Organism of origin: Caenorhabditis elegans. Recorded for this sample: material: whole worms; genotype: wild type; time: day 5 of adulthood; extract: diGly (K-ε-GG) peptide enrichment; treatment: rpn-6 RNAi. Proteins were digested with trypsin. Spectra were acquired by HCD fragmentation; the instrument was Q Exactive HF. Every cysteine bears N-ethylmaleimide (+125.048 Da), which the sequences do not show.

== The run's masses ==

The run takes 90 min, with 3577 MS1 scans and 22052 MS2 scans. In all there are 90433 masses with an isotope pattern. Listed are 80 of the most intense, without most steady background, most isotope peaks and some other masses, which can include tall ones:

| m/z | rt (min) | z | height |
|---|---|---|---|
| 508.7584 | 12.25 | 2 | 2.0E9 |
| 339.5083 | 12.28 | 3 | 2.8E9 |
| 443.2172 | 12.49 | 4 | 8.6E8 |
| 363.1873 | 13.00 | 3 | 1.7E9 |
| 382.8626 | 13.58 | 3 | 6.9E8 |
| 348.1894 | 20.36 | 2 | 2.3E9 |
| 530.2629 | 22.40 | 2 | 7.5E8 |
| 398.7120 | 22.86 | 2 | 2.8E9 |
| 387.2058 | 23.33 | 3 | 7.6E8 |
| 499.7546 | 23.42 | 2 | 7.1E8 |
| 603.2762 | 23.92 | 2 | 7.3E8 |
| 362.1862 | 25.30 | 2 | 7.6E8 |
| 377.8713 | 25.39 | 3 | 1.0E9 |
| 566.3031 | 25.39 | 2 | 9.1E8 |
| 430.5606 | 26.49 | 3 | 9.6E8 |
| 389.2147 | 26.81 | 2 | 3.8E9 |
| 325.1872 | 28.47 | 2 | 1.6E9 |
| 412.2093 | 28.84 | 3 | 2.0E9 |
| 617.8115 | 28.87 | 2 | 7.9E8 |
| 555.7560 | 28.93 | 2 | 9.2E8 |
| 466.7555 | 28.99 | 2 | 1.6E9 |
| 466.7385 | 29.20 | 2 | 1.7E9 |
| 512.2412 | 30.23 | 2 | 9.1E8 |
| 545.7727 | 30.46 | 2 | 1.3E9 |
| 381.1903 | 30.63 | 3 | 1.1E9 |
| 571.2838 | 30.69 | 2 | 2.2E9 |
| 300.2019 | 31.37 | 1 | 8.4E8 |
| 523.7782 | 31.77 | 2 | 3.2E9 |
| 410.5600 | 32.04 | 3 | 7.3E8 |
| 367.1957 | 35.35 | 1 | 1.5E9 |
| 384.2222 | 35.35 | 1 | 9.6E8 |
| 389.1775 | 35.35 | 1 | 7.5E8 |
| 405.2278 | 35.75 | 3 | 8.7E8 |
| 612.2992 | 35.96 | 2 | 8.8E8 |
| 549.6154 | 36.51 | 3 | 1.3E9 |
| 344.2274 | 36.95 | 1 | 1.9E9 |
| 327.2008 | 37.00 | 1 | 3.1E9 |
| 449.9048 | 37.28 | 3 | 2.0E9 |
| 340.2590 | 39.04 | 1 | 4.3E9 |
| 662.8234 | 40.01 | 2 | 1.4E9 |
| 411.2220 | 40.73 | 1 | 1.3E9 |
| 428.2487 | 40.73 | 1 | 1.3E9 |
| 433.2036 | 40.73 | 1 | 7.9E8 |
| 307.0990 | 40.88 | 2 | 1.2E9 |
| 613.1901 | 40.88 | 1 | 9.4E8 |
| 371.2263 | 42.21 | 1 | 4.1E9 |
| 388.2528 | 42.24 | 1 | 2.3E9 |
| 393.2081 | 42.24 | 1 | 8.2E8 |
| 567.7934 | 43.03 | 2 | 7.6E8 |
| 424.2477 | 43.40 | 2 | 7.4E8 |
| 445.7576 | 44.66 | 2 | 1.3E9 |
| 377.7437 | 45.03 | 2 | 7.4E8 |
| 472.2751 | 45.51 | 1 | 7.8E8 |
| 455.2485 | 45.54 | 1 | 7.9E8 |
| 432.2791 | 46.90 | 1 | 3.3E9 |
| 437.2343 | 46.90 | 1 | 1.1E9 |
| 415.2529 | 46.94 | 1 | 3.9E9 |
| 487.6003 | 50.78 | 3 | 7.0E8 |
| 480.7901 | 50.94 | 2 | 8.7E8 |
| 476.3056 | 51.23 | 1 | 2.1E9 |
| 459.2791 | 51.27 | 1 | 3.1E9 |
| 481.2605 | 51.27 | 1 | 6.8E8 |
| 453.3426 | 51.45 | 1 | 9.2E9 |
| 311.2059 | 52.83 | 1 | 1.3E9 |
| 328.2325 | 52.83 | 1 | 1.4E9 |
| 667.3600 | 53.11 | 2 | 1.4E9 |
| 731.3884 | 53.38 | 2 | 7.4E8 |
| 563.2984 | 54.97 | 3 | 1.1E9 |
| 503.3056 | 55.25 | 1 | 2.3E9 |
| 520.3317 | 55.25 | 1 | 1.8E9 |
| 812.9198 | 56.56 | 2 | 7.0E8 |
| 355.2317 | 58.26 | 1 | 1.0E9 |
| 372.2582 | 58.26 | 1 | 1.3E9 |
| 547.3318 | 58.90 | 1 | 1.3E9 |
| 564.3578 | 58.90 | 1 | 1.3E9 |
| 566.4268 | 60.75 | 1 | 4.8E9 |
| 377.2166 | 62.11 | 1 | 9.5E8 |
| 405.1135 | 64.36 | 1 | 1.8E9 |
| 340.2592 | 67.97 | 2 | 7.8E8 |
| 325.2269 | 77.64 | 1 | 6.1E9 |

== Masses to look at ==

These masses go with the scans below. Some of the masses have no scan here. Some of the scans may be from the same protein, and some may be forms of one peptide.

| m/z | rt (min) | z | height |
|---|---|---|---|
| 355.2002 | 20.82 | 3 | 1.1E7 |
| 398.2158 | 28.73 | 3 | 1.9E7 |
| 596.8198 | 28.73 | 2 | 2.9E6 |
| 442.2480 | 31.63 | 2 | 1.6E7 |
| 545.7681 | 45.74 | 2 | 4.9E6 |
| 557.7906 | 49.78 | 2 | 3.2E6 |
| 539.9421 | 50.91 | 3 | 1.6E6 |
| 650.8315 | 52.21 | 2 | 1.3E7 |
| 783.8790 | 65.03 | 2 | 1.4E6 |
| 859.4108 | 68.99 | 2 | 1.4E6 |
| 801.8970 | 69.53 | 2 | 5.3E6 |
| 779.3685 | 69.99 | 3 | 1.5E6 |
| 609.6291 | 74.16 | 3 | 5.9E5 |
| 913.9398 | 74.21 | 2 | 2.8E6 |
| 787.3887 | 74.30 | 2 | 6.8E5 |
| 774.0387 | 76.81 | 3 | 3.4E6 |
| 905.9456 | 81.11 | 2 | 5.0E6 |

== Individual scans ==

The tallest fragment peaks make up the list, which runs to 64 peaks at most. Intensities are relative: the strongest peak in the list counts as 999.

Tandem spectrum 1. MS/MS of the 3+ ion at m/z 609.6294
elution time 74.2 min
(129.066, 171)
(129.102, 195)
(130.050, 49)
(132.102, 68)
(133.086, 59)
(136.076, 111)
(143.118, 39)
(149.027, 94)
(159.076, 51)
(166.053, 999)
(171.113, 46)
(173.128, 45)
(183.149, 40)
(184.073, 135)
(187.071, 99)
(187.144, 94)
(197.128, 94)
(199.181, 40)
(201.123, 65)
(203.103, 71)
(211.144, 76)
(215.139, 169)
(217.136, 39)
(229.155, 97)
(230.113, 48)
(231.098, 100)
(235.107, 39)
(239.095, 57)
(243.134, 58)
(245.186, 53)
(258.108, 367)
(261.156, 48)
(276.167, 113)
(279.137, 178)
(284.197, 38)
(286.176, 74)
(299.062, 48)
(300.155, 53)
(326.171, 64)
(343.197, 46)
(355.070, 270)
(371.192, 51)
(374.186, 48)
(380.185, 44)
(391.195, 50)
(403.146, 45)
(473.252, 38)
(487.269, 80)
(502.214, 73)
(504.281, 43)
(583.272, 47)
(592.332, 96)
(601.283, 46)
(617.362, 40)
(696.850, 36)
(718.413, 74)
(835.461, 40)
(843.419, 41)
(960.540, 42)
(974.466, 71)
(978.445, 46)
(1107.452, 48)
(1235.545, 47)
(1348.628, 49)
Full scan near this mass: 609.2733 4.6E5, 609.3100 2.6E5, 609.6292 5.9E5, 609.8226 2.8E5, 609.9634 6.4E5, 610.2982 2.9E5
Best match: AGELTEEDFDKIVTIM[Oxidation]
Estimated probability: 0.99
Identified fragments: b2 = 129.066, y1 = 166.053, y2-CH4SO = 215.139, a3 = 230.113, b3 = 258.108, y2 = 279.137, internal GEL = 300.155, a4 = 343.197, b4 = 371.192, y3 = 380.185, internal FDK = 391.195, internal FDKI = 504.281, b6-H2O = 583.272, y5 = 592.332, b6 = 601.283, y7 = 835.461, b10 = 1107.452, b11 = 1235.545, b12 = 1348.628

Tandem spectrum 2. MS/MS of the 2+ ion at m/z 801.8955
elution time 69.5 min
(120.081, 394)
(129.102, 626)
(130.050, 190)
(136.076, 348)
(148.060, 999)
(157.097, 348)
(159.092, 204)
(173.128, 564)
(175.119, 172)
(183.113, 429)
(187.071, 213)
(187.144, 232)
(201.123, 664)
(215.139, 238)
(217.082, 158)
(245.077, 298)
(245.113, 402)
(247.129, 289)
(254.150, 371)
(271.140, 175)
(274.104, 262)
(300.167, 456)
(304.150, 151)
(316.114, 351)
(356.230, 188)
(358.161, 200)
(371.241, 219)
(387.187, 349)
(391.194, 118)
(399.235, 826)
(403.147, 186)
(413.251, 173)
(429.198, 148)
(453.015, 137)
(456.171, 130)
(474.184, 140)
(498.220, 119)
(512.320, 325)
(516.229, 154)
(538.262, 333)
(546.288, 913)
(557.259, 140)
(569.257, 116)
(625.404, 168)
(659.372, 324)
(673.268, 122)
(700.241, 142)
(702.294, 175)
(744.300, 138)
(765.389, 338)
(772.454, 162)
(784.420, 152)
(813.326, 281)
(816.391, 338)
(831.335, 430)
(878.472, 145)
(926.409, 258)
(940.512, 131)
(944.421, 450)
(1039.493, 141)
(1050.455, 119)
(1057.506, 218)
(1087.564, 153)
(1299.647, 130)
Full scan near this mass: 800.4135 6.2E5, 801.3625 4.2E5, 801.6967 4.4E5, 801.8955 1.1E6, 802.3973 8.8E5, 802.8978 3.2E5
Best match: LSADEADELLK[GG]GVE
Estimated probability: 0.99
Identified fragments: internal GV-CO = 129.102, y1-H2O = 130.050, y1 = 148.060, internal GV = 157.097, a2 = 173.128, b2-H2O = 183.113, internal AD = 187.071, b2 = 201.123, internal DE-CO = 217.082, internal DE = 245.077, y2 = 247.129, b3-H2O = 254.150, internal SAD = 274.104, internal K[GG]G = 300.167, y3 = 304.150, internal ADE = 316.114, internal LK[GG] = 356.230, internal DEL = 358.161, b4 = 387.187, internal K[GG]GV = 399.235, internal SADE = 403.147, internal LK[GG]G = 413.251, internal ADEL = 429.198, b5-H2O = 498.220, internal LK[GG]GV = 512.320, b5 = 516.229, y4 = 546.288, b6-H2O = 569.257, y5 = 659.372, b7 = 702.294, y6 = 772.454, b8-H2O = 813.326, b8 = 831.335, b9-H2O = 926.409, b9 = 944.421, b10-H2O = 1039.493, b10 = 1057.506, y9 = 1087.564, b11 = 1299.647

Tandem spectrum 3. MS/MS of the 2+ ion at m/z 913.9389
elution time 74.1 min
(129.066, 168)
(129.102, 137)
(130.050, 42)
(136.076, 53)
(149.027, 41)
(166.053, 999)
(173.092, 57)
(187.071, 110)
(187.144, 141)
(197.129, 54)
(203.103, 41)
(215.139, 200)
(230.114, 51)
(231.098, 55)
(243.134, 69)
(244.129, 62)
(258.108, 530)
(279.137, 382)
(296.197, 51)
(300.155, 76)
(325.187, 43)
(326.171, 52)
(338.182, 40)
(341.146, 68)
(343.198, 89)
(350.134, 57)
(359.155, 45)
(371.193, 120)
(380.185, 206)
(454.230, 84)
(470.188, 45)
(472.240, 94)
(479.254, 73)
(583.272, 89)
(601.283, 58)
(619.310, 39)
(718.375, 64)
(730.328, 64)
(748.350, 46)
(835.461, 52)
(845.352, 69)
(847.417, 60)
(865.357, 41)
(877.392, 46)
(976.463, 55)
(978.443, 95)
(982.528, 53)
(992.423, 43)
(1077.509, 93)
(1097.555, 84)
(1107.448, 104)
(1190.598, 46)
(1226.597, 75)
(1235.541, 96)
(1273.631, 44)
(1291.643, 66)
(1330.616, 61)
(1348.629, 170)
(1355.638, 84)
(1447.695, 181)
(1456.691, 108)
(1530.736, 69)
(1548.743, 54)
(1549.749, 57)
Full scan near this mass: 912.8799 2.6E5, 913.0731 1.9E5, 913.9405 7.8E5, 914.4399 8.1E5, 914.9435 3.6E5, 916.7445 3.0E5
The same neutral mass as scan 1, in a different charge state and at about the same time. Recurring here: that scan's b6, b10, b11, b12, y1, y2, y3 and y7.
Best match: AGELTEEDFDKIVTIM[Oxidation]
Estimated probability: 0.99
Identified fragments: b2 = 129.066, y1 = 166.053, internal GE = 187.071, internal TE-CO = 203.103, y2-CH4SO = 215.139, a3 = 230.114, internal TE = 231.098, internal EL = 243.134, internal DK = 244.129, b3 = 258.108, y2 = 279.137, internal GEL = 300.155, a4 = 343.198, b4 = 371.193, y3 = 380.185, b5-H2O = 454.230, b5 = 472.240, y4 = 479.254, b6-H2O = 583.272, b6 = 601.283, b7 = 730.328, y7 = 835.461, b8 = 845.352, y8 = 982.528, b9 = 992.423, y9 = 1097.555, b10 = 1107.448, y10 = 1226.597, b11 = 1235.541, y11-CH4SO = 1291.643, b12-H2O = 1330.616, b12 = 1348.629, y11 = 1355.638, b13 = 1447.695, y12 = 1456.691, b14-H2O = 1530.736, b14 = 1548.743, b14 isotope = 1549.749

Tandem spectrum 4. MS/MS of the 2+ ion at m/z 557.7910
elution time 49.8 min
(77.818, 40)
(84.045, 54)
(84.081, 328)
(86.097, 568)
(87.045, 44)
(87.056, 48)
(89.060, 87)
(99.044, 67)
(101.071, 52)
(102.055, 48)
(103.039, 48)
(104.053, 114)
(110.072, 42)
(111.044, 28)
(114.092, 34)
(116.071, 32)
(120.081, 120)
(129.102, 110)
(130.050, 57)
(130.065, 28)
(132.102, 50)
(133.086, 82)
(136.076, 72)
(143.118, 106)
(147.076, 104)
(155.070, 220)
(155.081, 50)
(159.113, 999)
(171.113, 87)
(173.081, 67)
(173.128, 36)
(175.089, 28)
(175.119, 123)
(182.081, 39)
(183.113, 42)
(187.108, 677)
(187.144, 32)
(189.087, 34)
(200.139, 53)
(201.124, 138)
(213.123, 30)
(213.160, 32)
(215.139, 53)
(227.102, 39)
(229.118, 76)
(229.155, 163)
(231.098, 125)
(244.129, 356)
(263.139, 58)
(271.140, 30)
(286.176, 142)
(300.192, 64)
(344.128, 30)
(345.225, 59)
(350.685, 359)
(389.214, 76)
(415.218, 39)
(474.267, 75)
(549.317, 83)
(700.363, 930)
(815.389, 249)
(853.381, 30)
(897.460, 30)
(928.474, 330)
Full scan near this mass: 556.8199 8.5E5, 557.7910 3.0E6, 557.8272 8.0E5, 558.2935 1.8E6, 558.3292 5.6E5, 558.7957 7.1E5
Best match: SVLDPEEGIR
Estimated probability: 0.99
Identified fragments: E-H2O immonium = 84.045, L/I immonium = 86.097, E immonium = 102.055, internal GI-CO = 143.118, a2 = 159.113, internal GI = 171.113, y1 = 175.119, b2 = 187.108, internal LD-CO = 201.124, internal VL = 213.160, internal PE = 227.102, internal LD = 229.118, b3 = 300.192, y3 = 345.225, y6 2+ = 350.685, b4 = 415.218, y4 = 474.267, y6 = 700.363, y7 = 815.389, y8 = 928.474

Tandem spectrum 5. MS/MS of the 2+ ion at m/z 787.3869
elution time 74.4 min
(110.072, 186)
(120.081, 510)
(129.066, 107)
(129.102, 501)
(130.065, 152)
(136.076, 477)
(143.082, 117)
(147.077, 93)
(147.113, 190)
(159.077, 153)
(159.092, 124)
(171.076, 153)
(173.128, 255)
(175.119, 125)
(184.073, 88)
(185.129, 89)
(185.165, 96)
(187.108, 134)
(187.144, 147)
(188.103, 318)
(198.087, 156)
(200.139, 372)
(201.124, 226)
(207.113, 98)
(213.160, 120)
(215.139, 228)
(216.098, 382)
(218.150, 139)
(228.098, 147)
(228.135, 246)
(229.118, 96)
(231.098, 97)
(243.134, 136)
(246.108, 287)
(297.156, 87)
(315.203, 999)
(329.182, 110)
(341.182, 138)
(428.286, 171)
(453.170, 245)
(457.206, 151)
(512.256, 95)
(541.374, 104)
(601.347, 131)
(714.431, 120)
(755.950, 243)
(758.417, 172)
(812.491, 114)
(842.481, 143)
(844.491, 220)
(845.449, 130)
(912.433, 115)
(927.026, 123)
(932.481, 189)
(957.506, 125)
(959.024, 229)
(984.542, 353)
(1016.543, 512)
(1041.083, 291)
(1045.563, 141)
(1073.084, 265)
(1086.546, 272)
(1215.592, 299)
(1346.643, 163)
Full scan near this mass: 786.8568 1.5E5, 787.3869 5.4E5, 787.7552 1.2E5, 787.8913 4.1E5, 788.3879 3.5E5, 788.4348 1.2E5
Best match: TGSLEEDWDLLPAK
Estimated probability: 0.90
Identified fragments: y1-H2O = 129.102, y1 = 147.113, b2 = 159.077, W immonium = 159.092, y2-H2O = 200.139, y2-NH3 = 201.124, y2 = 218.150, b3-H2O = 228.098, b3 = 246.108, y3 = 315.203, b4-H2O = 341.182, y4 = 428.286, y5 = 541.374, y7 = 842.481, y8 = 957.506, y9 = 1086.546, y10 = 1215.592

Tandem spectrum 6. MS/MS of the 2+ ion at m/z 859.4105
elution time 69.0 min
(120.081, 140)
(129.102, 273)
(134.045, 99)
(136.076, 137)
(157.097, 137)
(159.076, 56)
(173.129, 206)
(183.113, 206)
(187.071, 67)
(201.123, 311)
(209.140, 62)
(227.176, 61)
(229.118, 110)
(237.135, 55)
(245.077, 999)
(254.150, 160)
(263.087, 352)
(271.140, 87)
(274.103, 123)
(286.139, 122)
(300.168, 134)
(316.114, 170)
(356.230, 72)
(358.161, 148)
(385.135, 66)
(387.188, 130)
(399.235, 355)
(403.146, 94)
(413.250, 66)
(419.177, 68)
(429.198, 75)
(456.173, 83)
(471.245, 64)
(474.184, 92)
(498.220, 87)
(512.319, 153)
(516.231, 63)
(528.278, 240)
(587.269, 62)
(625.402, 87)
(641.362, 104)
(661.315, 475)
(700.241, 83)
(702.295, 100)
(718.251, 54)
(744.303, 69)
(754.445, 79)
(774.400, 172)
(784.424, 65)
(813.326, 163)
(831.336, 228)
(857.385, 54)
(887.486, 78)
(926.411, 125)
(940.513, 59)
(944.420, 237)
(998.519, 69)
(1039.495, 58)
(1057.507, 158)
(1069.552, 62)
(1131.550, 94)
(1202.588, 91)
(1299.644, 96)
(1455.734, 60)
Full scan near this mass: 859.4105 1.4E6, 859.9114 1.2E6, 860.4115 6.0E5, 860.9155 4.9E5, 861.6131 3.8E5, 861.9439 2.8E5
Relative to scan 2, this peptide measures about 115.03 Da heavier. Recurring here: that scan's b2, b4, b5, b7, b8, b9, b10 and b11. Shifted by that mass: scan 2's y1 to 263.087 (y2 here), y3 to 419.177 (y4 here), y4 to 661.315 (y5 here), y5 to 774.400 (y6 here), y6 to 887.486 (y7 here).
Best match: LSADEADELLK[GG]GVED
Estimated probability: 0.99
Identified fragments: internal GV-CO = 129.102, y1 = 134.045, internal GV = 157.097, internal SA = 159.076, a2 = 173.129, b2-H2O = 183.113, internal AD = 187.071, b2 = 201.123, internal LL = 227.176, internal VE = 229.118, y2-H2O = 245.077, b3-H2O = 254.150, y2 = 263.087, internal SAD = 274.103, internal GVE = 286.139, internal K[GG]G = 300.168, internal ADE = 316.114, internal LK[GG] = 356.230, internal DEL = 358.161, b4 = 387.188, internal K[GG]GV = 399.235, internal SADE = 403.146, internal LK[GG]G = 413.250, y4 = 419.177, internal ADEL = 429.198, internal DELL = 471.245, b5-H2O = 498.220, internal LK[GG]GV = 512.319, b5 = 516.231, internal K[GG]GVE = 528.278, b6 = 587.269, y5 = 661.315, b7 = 702.295, y6 = 774.400, b8-H2O = 813.326, b8 = 831.336, y7 = 887.486, b9-H2O = 926.411, b9 = 944.420, y8-H2O = 998.519, b10-H2O = 1039.495, b10 = 1057.507, y9 = 1131.550, y10 = 1202.588, b11 = 1299.644, b13 = 1455.734

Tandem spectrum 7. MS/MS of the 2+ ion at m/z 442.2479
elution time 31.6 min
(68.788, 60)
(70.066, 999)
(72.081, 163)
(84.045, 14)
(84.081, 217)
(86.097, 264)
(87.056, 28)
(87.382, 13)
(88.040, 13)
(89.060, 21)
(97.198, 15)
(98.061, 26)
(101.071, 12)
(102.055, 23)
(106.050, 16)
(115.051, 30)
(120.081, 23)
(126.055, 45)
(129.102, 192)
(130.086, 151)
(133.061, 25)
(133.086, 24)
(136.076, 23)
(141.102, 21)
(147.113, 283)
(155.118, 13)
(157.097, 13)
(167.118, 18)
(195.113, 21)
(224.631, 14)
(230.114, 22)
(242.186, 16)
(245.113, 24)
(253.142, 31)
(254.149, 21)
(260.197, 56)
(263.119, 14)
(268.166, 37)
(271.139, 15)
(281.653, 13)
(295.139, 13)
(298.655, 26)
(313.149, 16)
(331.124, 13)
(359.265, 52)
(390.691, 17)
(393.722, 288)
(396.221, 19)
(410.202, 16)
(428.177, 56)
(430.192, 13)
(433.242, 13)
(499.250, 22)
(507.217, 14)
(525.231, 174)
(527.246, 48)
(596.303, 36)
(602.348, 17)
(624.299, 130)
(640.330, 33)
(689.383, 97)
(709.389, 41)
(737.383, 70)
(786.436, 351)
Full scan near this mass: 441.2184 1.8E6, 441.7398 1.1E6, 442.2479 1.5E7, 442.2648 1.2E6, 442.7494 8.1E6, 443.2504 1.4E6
Best match: PPSQDVLK
Estimated probability: 0.99
Identified fragments: P immonium = 70.066, V immonium = 72.081, Q-NH3 immonium = 84.045, K-NH3 immonium = 84.081, L/I immonium = 86.097, D immonium = 88.040, Q immonium = 101.071, y1-H2O = 129.102, y1-NH3 = 130.086, y1 = 147.113, a2 = 167.118, b2 = 195.113, y2-H2O = 242.186, a3 = 254.149, y2 = 260.197, internal PSQ-H2O = 295.139, internal PSQ = 313.149, internal SQD = 331.124, y3 = 359.265, y7 2+ = 393.722, b4 = 410.202, internal PSQD = 428.177, internal SQDV = 430.192, p-H2O 2+ = 433.242, b5-H2O = 507.217, b5 = 525.231, internal PSQDV = 527.246, a6 = 596.303, y5 = 602.348, b6 = 624.299, internal PSQDVL = 640.330, y6 = 689.383, a7 = 709.389, b7 = 737.383, y7 = 786.436

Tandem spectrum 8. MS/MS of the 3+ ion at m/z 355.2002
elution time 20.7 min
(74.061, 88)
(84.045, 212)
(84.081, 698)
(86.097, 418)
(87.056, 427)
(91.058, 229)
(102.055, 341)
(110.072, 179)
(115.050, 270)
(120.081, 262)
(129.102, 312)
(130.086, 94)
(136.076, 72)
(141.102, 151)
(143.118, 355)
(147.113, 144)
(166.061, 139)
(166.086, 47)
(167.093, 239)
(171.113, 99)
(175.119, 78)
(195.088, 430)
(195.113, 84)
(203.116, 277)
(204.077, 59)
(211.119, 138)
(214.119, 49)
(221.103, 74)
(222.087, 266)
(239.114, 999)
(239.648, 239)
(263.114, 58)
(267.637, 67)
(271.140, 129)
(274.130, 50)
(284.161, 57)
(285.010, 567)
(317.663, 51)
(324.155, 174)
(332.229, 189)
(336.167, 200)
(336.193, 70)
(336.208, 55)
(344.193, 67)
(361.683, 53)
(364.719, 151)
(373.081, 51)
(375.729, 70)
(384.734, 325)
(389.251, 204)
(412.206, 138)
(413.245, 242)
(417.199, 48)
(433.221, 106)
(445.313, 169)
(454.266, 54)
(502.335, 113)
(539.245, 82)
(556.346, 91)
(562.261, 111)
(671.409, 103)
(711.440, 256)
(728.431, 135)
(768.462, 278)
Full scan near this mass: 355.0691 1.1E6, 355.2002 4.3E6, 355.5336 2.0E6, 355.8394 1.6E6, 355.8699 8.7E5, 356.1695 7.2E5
Best match: THPPELK[GG]K
Estimated probability: 0.99
Identified fragments: y1 2+ = 74.061, E-H2O immonium = 84.045, K-NH3 immonium = 84.081, L/I immonium = 86.097, E immonium = 102.055, H immonium = 110.072, y1-H2O = 129.102, y1-NH3 = 130.086, y1 = 147.113, a2 = 211.119, b2-H2O = 221.103, b2 = 239.114, internal PPE = 324.155, b3 = 336.167, y5 2+ = 364.719, y2 = 389.251, y6 2+ = 413.245, b4 = 433.221, y3 = 502.335, b5 = 562.261, y5 = 728.431

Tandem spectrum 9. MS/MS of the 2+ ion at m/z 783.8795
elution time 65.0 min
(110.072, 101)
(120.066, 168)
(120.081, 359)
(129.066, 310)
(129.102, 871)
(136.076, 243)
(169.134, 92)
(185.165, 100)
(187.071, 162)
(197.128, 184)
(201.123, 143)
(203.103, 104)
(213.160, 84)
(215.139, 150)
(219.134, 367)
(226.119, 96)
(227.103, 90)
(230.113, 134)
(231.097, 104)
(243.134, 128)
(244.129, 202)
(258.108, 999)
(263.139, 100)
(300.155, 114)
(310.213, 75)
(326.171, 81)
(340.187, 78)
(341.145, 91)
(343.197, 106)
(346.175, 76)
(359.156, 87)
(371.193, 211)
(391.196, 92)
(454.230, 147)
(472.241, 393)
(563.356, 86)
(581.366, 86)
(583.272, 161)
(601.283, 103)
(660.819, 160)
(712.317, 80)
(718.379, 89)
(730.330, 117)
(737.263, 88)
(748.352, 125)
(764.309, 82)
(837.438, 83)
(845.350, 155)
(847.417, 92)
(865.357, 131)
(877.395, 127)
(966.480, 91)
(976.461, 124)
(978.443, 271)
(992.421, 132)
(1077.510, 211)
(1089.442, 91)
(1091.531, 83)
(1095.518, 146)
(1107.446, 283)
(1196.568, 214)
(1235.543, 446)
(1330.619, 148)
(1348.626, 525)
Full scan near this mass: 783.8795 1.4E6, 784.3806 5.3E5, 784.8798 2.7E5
Relative to scan 3, the neutral mass is about 260.12 Da lighter. Shared peaks include scan 3's b5, b6, b7, b8, b9, b10, b11 and b12. Shifted by that mass: that scan's y3 to 120.066 (y1 here), y4 to 219.134 (y2 here), y9 to 837.438 (y7 here), y10 to 966.480 (y8 here), y11 to 1095.518 (y9 here).
Best match: AGELTEEDFDKIVT
Estimated probability: 0.99
Identified fragments: y1 = 120.066, F immonium = 120.081, b2 = 129.066, internal IV-CO = 185.165, internal GE = 187.071, internal LT-H2O = 197.128, y2-H2O = 201.123, internal TE-CO = 203.103, internal IV = 213.160, internal LT = 215.139, y2 = 219.134, a3 = 230.113, internal TE = 231.097, internal EL = 243.134, internal DK = 244.129, b3 = 258.108, internal GEL = 300.155, a4 = 343.197, b4 = 371.193, internal FDK = 391.196, b5-H2O = 454.230, b5 = 472.241, b6-H2O = 583.272, b6 = 601.283, b7-H2O = 712.317, b7 = 730.330, y7 = 837.438, b8 = 845.350, y8 = 966.480, b9 = 992.421, y9-H2O = 1077.510, b10-H2O = 1089.442, y9 = 1095.518, b10 = 1107.446, y10 = 1196.568, b11 = 1235.543, b12-H2O = 1330.619, b12 = 1348.626

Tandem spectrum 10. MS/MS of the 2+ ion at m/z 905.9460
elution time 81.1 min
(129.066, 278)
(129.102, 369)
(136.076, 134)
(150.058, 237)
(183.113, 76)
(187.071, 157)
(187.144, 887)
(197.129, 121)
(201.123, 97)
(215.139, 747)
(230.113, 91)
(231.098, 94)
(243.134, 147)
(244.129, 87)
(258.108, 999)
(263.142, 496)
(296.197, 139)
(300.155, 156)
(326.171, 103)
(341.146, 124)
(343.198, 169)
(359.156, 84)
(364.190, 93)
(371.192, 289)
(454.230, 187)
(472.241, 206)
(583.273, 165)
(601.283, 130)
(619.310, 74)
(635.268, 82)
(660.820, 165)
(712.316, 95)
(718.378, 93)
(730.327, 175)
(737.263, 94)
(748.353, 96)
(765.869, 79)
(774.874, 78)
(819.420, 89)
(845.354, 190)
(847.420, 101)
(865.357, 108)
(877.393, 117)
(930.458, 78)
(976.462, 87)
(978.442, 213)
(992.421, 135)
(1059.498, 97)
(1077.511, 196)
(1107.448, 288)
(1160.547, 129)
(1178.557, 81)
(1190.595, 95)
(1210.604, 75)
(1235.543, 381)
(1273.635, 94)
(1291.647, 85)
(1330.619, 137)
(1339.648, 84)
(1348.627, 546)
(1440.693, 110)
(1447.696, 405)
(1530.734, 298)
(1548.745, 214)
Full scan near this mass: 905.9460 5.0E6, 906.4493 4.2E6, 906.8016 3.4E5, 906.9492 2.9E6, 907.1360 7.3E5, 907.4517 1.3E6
Against scan 3, the neutral mass is about 15.99 Da lighter. The peaks in common include scan 3's b7, b8, b9, b10, b11, b12, b13 and b14. Shifted by that mass: scan 3's y3 to 364.190, y10 to 1210.604, y11 to 1339.648, y12 to 1440.693.
Best match: AGELTEEDFDKIVTIM
Estimated probability: 0.99
Identified fragments: b2 = 129.066, y1 = 150.058, internal VT-H2O = 183.113, internal GE = 187.071, internal LT-CO = 187.144, internal LT-H2O = 197.129, internal VT = 201.123, internal LT = 215.139, a3 = 230.113, internal TE = 231.098, internal EL = 243.134, internal DK = 244.129, b3 = 258.108, y2 = 263.142, internal GEL = 300.155, a4 = 343.198, y3 = 364.190, b4 = 371.192, b5-H2O = 454.230, b5 = 472.241, b6-H2O = 583.273, b6 = 601.283, b7-H2O = 712.316, b7 = 730.327, b14-H2O 2+ = 765.869, b14 2+ = 774.874, b8 = 845.354, b9 = 992.421, b10 = 1107.448, y10 = 1210.604, b11 = 1235.543, b12-H2O = 1330.619, y11 = 1339.648, b12 = 1348.627, y12 = 1440.693, b13 = 1447.696, b14-H2O = 1530.734, b14 = 1548.745

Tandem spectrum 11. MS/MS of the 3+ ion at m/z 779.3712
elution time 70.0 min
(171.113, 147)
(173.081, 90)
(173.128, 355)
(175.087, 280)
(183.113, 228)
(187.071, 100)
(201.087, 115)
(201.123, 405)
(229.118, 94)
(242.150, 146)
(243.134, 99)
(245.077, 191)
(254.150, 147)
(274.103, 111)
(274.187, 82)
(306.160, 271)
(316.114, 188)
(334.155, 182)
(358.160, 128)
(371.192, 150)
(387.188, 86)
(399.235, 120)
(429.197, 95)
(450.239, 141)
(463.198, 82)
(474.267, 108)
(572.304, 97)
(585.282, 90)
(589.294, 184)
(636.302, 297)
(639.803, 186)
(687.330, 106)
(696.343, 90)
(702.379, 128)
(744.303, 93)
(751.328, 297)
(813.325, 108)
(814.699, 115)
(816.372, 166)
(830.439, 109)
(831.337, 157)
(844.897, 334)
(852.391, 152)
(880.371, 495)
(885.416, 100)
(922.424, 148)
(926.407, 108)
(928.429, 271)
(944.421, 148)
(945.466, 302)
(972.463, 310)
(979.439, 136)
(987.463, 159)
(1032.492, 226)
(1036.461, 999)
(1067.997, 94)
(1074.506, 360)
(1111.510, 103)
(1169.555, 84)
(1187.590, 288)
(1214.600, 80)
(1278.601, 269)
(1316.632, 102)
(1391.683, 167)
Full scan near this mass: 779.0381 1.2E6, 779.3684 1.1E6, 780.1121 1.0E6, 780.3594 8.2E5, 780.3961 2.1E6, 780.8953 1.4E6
Best match: LSADEADELLK[GG]GVEDGEGM[Oxidation]VK with an M+1 precursor
Estimated probability: 0.99
Identified fragments: a2 = 173.128, b2-H2O = 183.113, internal AD = 187.071, internal EA = 201.087, b2 = 201.123, internal VE = 229.118, internal EL = 243.134, internal DE = 245.077, b3-H2O = 254.150, internal SAD = 274.103, internal ADE = 316.114, internal DEL = 358.160, b4 = 387.188, internal K[GG]GV = 399.235, internal ADEL = 429.197, y4 = 450.239, y6-CH4SO = 572.304, y6 = 636.302, y11 2+ = 639.803, y7-CH4SO = 687.330, y12 2+ = 696.343, y7 = 751.328, b8-H2O = 813.325, y8-CH4SO = 816.372, b8 = 831.337, y8 = 880.371, b9-H2O = 926.407, b9 = 944.421, y10-CH4SO = 972.463, y9 = 979.439, y10 = 1036.461, y19 2+ = 1067.997, y20 2+ = 1111.510, y11-CH4SO = 1214.600, y11 = 1278.601, y12 = 1391.683

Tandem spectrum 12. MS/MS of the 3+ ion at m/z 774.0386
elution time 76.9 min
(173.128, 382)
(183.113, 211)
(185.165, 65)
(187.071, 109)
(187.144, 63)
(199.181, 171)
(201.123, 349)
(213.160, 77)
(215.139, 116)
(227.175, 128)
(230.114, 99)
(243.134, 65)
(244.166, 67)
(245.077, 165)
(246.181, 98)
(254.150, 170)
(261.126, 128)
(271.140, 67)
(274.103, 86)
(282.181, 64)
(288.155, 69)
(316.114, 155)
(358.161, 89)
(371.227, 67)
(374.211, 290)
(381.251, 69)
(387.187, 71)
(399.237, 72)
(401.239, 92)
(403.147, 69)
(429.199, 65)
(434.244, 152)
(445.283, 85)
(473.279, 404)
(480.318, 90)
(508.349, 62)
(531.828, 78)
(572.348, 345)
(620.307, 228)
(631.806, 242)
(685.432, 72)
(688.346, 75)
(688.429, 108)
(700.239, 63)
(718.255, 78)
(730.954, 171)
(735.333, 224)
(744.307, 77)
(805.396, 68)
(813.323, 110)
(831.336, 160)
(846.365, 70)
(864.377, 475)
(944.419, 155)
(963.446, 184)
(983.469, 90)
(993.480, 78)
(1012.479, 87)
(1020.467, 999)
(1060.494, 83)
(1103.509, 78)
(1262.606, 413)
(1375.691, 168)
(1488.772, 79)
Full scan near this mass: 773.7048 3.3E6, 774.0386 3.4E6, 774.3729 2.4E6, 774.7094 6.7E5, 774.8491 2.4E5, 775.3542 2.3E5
Best match: LSADEADELLK[GG]GVEDGEGMVK with an M+1 precursor
Estimated probability: 0.99
Identified fragments: a2 = 173.128, b2-H2O = 183.113, internal AD = 187.071, internal LL-CO = 199.181, b2 = 201.123, internal EL-CO = 215.139, internal LL = 227.175, internal EL = 243.134, a3 = 244.166, internal DE = 245.077, y2 = 246.181, b3-H2O = 254.150, internal SAD = 274.103, internal ADE = 316.114, internal DEL = 358.161, b4 = 387.187, internal K[GG]GV = 399.237, internal SADE = 403.147, internal ADEL = 429.199, y4 = 434.244, y6 = 620.307, y11 2+ = 631.806, y12 2+ = 688.346, y7 = 735.333, b8-H2O = 813.323, b8 = 831.336, y8-H2O = 846.365, y8 = 864.377, b9 = 944.419, y9 = 963.446, y10 = 1020.467, y20 2+ = 1103.509, y11 = 1262.606, y12 = 1375.691, y13 = 1488.772

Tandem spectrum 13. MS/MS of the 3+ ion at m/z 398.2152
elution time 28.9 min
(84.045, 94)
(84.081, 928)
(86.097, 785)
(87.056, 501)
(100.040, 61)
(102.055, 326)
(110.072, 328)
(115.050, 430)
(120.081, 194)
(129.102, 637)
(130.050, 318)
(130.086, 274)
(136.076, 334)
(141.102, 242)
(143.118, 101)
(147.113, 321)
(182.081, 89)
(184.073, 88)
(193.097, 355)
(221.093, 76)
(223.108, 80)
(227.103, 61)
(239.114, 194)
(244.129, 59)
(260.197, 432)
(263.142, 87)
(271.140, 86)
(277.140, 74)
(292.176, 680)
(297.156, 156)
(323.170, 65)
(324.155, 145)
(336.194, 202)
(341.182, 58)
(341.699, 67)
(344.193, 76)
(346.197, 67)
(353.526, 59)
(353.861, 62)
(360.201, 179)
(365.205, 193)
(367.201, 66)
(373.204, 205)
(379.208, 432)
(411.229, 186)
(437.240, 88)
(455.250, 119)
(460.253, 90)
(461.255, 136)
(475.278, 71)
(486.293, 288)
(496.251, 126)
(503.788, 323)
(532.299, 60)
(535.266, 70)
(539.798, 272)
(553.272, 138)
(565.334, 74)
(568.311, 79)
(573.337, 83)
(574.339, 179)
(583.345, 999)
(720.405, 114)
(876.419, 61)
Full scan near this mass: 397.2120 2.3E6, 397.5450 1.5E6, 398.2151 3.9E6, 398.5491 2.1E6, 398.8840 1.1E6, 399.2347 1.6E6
Best match: [Acetyl]-SK[GG]THPPELK
Estimated probability: 0.95
Identified fragments: E-H2O immonium = 84.045, K-NH3 immonium = 84.081, L/I immonium = 86.097, a1 = 102.055, H immonium = 110.072, y1-H2O = 129.102, b1 = 130.050, y1-NH3 = 130.086, y1 = 147.113, y2 = 260.197, y5 2+ = 292.176, internal PPE = 324.155, a2 = 344.193, y7 2+ = 411.229, internal PPEL = 437.240, y4 = 486.293, y8 2+ = 532.299, y5-H2O = 565.334, y5 = 583.345, y6 = 720.405

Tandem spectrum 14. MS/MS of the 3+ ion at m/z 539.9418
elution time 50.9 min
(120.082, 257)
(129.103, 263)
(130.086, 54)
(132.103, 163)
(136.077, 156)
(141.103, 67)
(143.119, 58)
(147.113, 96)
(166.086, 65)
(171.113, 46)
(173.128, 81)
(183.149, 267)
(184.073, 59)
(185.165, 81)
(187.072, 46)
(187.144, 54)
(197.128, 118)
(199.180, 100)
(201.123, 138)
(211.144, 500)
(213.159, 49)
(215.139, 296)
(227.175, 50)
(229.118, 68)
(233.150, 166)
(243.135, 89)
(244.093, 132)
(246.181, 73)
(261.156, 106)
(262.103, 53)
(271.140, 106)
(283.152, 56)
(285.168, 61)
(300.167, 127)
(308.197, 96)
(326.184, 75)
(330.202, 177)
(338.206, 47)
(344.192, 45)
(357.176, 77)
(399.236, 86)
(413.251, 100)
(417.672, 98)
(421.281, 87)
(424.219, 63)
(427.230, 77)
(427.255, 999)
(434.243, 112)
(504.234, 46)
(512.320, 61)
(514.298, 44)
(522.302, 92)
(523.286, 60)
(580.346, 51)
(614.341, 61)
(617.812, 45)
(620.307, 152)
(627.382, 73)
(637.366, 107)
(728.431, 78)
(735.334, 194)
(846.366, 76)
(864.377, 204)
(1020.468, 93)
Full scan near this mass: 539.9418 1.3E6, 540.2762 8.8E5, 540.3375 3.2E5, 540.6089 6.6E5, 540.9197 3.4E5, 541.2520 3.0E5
Best match: ELLK[GG]GVEDGEGMVK
Estimated probability: 0.99
Identified fragments: y1-H2O = 129.103, y1-NH3 = 130.086, y1 = 147.113, a2 = 215.139, b2 = 243.135, internal GEG = 244.093, y2 = 246.181, b3-H2O = 338.206, internal K[GG]GV = 399.236, internal LK[GG]G = 413.251, y4 = 434.243, internal LK[GG]GV = 512.320, b4-H2O = 580.346, y6 = 620.307, b5-H2O = 637.366, y7 = 735.334, y8-H2O = 846.366, y8 = 864.377, y10 = 1020.468

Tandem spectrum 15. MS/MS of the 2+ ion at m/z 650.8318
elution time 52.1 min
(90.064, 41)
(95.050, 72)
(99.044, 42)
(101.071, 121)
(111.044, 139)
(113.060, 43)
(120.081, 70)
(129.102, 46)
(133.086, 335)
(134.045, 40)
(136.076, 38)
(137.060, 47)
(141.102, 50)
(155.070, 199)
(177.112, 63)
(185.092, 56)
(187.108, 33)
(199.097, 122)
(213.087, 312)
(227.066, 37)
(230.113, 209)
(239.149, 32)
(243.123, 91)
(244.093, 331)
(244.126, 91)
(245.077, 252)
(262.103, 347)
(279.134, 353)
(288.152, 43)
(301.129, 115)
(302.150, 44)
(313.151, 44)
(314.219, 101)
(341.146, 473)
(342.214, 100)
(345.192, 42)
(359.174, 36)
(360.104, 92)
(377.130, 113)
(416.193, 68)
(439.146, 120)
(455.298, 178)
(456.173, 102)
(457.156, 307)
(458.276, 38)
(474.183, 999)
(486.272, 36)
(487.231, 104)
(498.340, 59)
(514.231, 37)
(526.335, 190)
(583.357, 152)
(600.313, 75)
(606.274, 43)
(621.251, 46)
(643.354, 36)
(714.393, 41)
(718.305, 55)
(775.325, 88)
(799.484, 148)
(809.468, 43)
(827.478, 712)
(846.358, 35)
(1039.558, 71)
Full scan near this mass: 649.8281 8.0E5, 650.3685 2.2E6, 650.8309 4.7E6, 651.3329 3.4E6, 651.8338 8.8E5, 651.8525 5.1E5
Best match: K[GG]VLAGPFPDQD
Estimated probability: 0.99
Identified fragments: Q immonium = 101.071, F immonium = 120.081, y1 = 134.045, internal PD-CO = 185.092, internal PD = 213.087, y2-H2O = 244.093, y2-NH3 = 245.077, y2 = 262.103, internal GPF = 302.150, a2 = 314.219, internal PDQ = 341.146, b2 = 342.214, y3-NH3 = 360.104, y3 = 377.130, b3 = 455.298, y4-H2O = 456.173, y4-NH3 = 457.156, y4 = 474.183, a4 = 498.340, b4 = 526.335, b5 = 583.357, y5 = 621.251, y6 = 718.305, y7 = 775.325, a7 = 799.484, b7-H2O = 809.468, b7 = 827.478, y8 = 846.358, b9 = 1039.558

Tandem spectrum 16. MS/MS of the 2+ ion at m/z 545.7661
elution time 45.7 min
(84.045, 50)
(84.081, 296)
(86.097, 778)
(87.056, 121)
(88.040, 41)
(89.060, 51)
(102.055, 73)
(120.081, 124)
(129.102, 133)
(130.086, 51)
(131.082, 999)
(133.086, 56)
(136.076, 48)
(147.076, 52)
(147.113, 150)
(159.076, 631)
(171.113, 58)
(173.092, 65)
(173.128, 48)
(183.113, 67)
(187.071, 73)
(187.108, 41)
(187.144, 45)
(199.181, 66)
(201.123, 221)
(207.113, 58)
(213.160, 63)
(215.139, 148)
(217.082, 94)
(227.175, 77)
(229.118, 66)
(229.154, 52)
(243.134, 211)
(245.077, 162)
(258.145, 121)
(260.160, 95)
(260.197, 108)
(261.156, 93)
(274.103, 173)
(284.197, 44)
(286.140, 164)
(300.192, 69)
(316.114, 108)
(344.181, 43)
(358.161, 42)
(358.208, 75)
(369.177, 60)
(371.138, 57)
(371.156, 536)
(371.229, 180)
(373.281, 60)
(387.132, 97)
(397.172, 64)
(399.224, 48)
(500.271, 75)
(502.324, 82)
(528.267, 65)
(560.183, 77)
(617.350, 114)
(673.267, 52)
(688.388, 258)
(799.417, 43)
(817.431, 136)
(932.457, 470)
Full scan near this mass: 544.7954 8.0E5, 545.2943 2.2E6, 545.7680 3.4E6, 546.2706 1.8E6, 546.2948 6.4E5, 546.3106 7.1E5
Best match: SADEADELLK
Estimated probability: 0.99
Identified fragments: E-H2O immonium = 84.045, K-NH3 immonium = 84.081, L/I immonium = 86.097, D immonium = 88.040, E immonium = 102.055, y1-H2O = 129.102, y1-NH3 = 130.086, a2 = 131.082, y1 = 147.113, b2 = 159.076, internal AD = 187.071, internal LL-CO = 199.181, internal EL-CO = 215.139, internal DE-CO = 217.082, internal LL = 227.175, internal EL = 243.134, internal DE = 245.077, y2 = 260.197, b3 = 274.103, internal ADE = 316.114, internal DEL = 358.161, y3 = 373.281, y4 = 502.324, y5 = 617.350, y6 = 688.388, y7-H2O = 799.417, y7 = 817.431, y8 = 932.457

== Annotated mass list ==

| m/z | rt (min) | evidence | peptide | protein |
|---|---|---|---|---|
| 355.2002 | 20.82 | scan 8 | THPPELK[GG]K | snr-7 |
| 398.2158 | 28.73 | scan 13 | [Acetyl]-SK[GG]THPPELK | snr-7 |
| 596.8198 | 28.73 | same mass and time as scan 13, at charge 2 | [Acetyl]-SK[GG]THPPELK | snr-7 |
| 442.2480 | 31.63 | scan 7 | PPSQDVLK | mlc-3 |
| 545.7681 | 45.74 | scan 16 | SADEADELLK | mlc-3 |
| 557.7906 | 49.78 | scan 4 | SVLDPEEGIR | cts-1 |
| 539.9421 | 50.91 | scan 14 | ELLK[GG]GVEDGEGMVK | mlc-3 |
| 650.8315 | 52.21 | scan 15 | K[GG]VLAGPFPDQD | mlc-3 |
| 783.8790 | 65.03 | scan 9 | AGELTEEDFDKIVT | rps-18 |
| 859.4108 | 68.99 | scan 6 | LSADEADELLK[GG]GVED | mlc-3 |
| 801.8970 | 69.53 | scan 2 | LSADEADELLK[GG]GVE | mlc-3 |
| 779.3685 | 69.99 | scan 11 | LSADEADELLK[GG]GVEDGEGM[Oxidation]VK with an M+1 precursor | mlc-3 |
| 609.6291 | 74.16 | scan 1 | AGELTEEDFDKIVTIM[Oxidation] | rps-18 |
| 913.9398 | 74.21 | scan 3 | AGELTEEDFDKIVTIM[Oxidation] | rps-18 |
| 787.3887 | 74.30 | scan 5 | TGSLEEDWDLLPAK | crt-1 |
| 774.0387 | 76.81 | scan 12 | LSADEADELLK[GG]GVEDGEGMVK with an M+1 precursor | mlc-3 |
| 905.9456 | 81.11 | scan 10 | AGELTEEDFDKIVTIM | rps-18 |

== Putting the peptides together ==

- Scans 1, 3, 9 and 10: 2 peptides of Small ribosomal subunit protein uS13 (rps-18, O18240). These scans cover residues 56-71 of its 154 residues.
- Scans 2, 6, 7, 11, 12, 14, 15 and 16: 7 peptides of Myosin, essential light chain (mlc-3, P53014). These scans cover residues 3-10, 116-136 and 143-153 of its 153 residues.
- Scans 8 and 13: 2 peptides of Probable small nuclear ribonucleoprotein G (snr-7, Q9N4G9). These scans cover residues 2-11 of its 77 residues.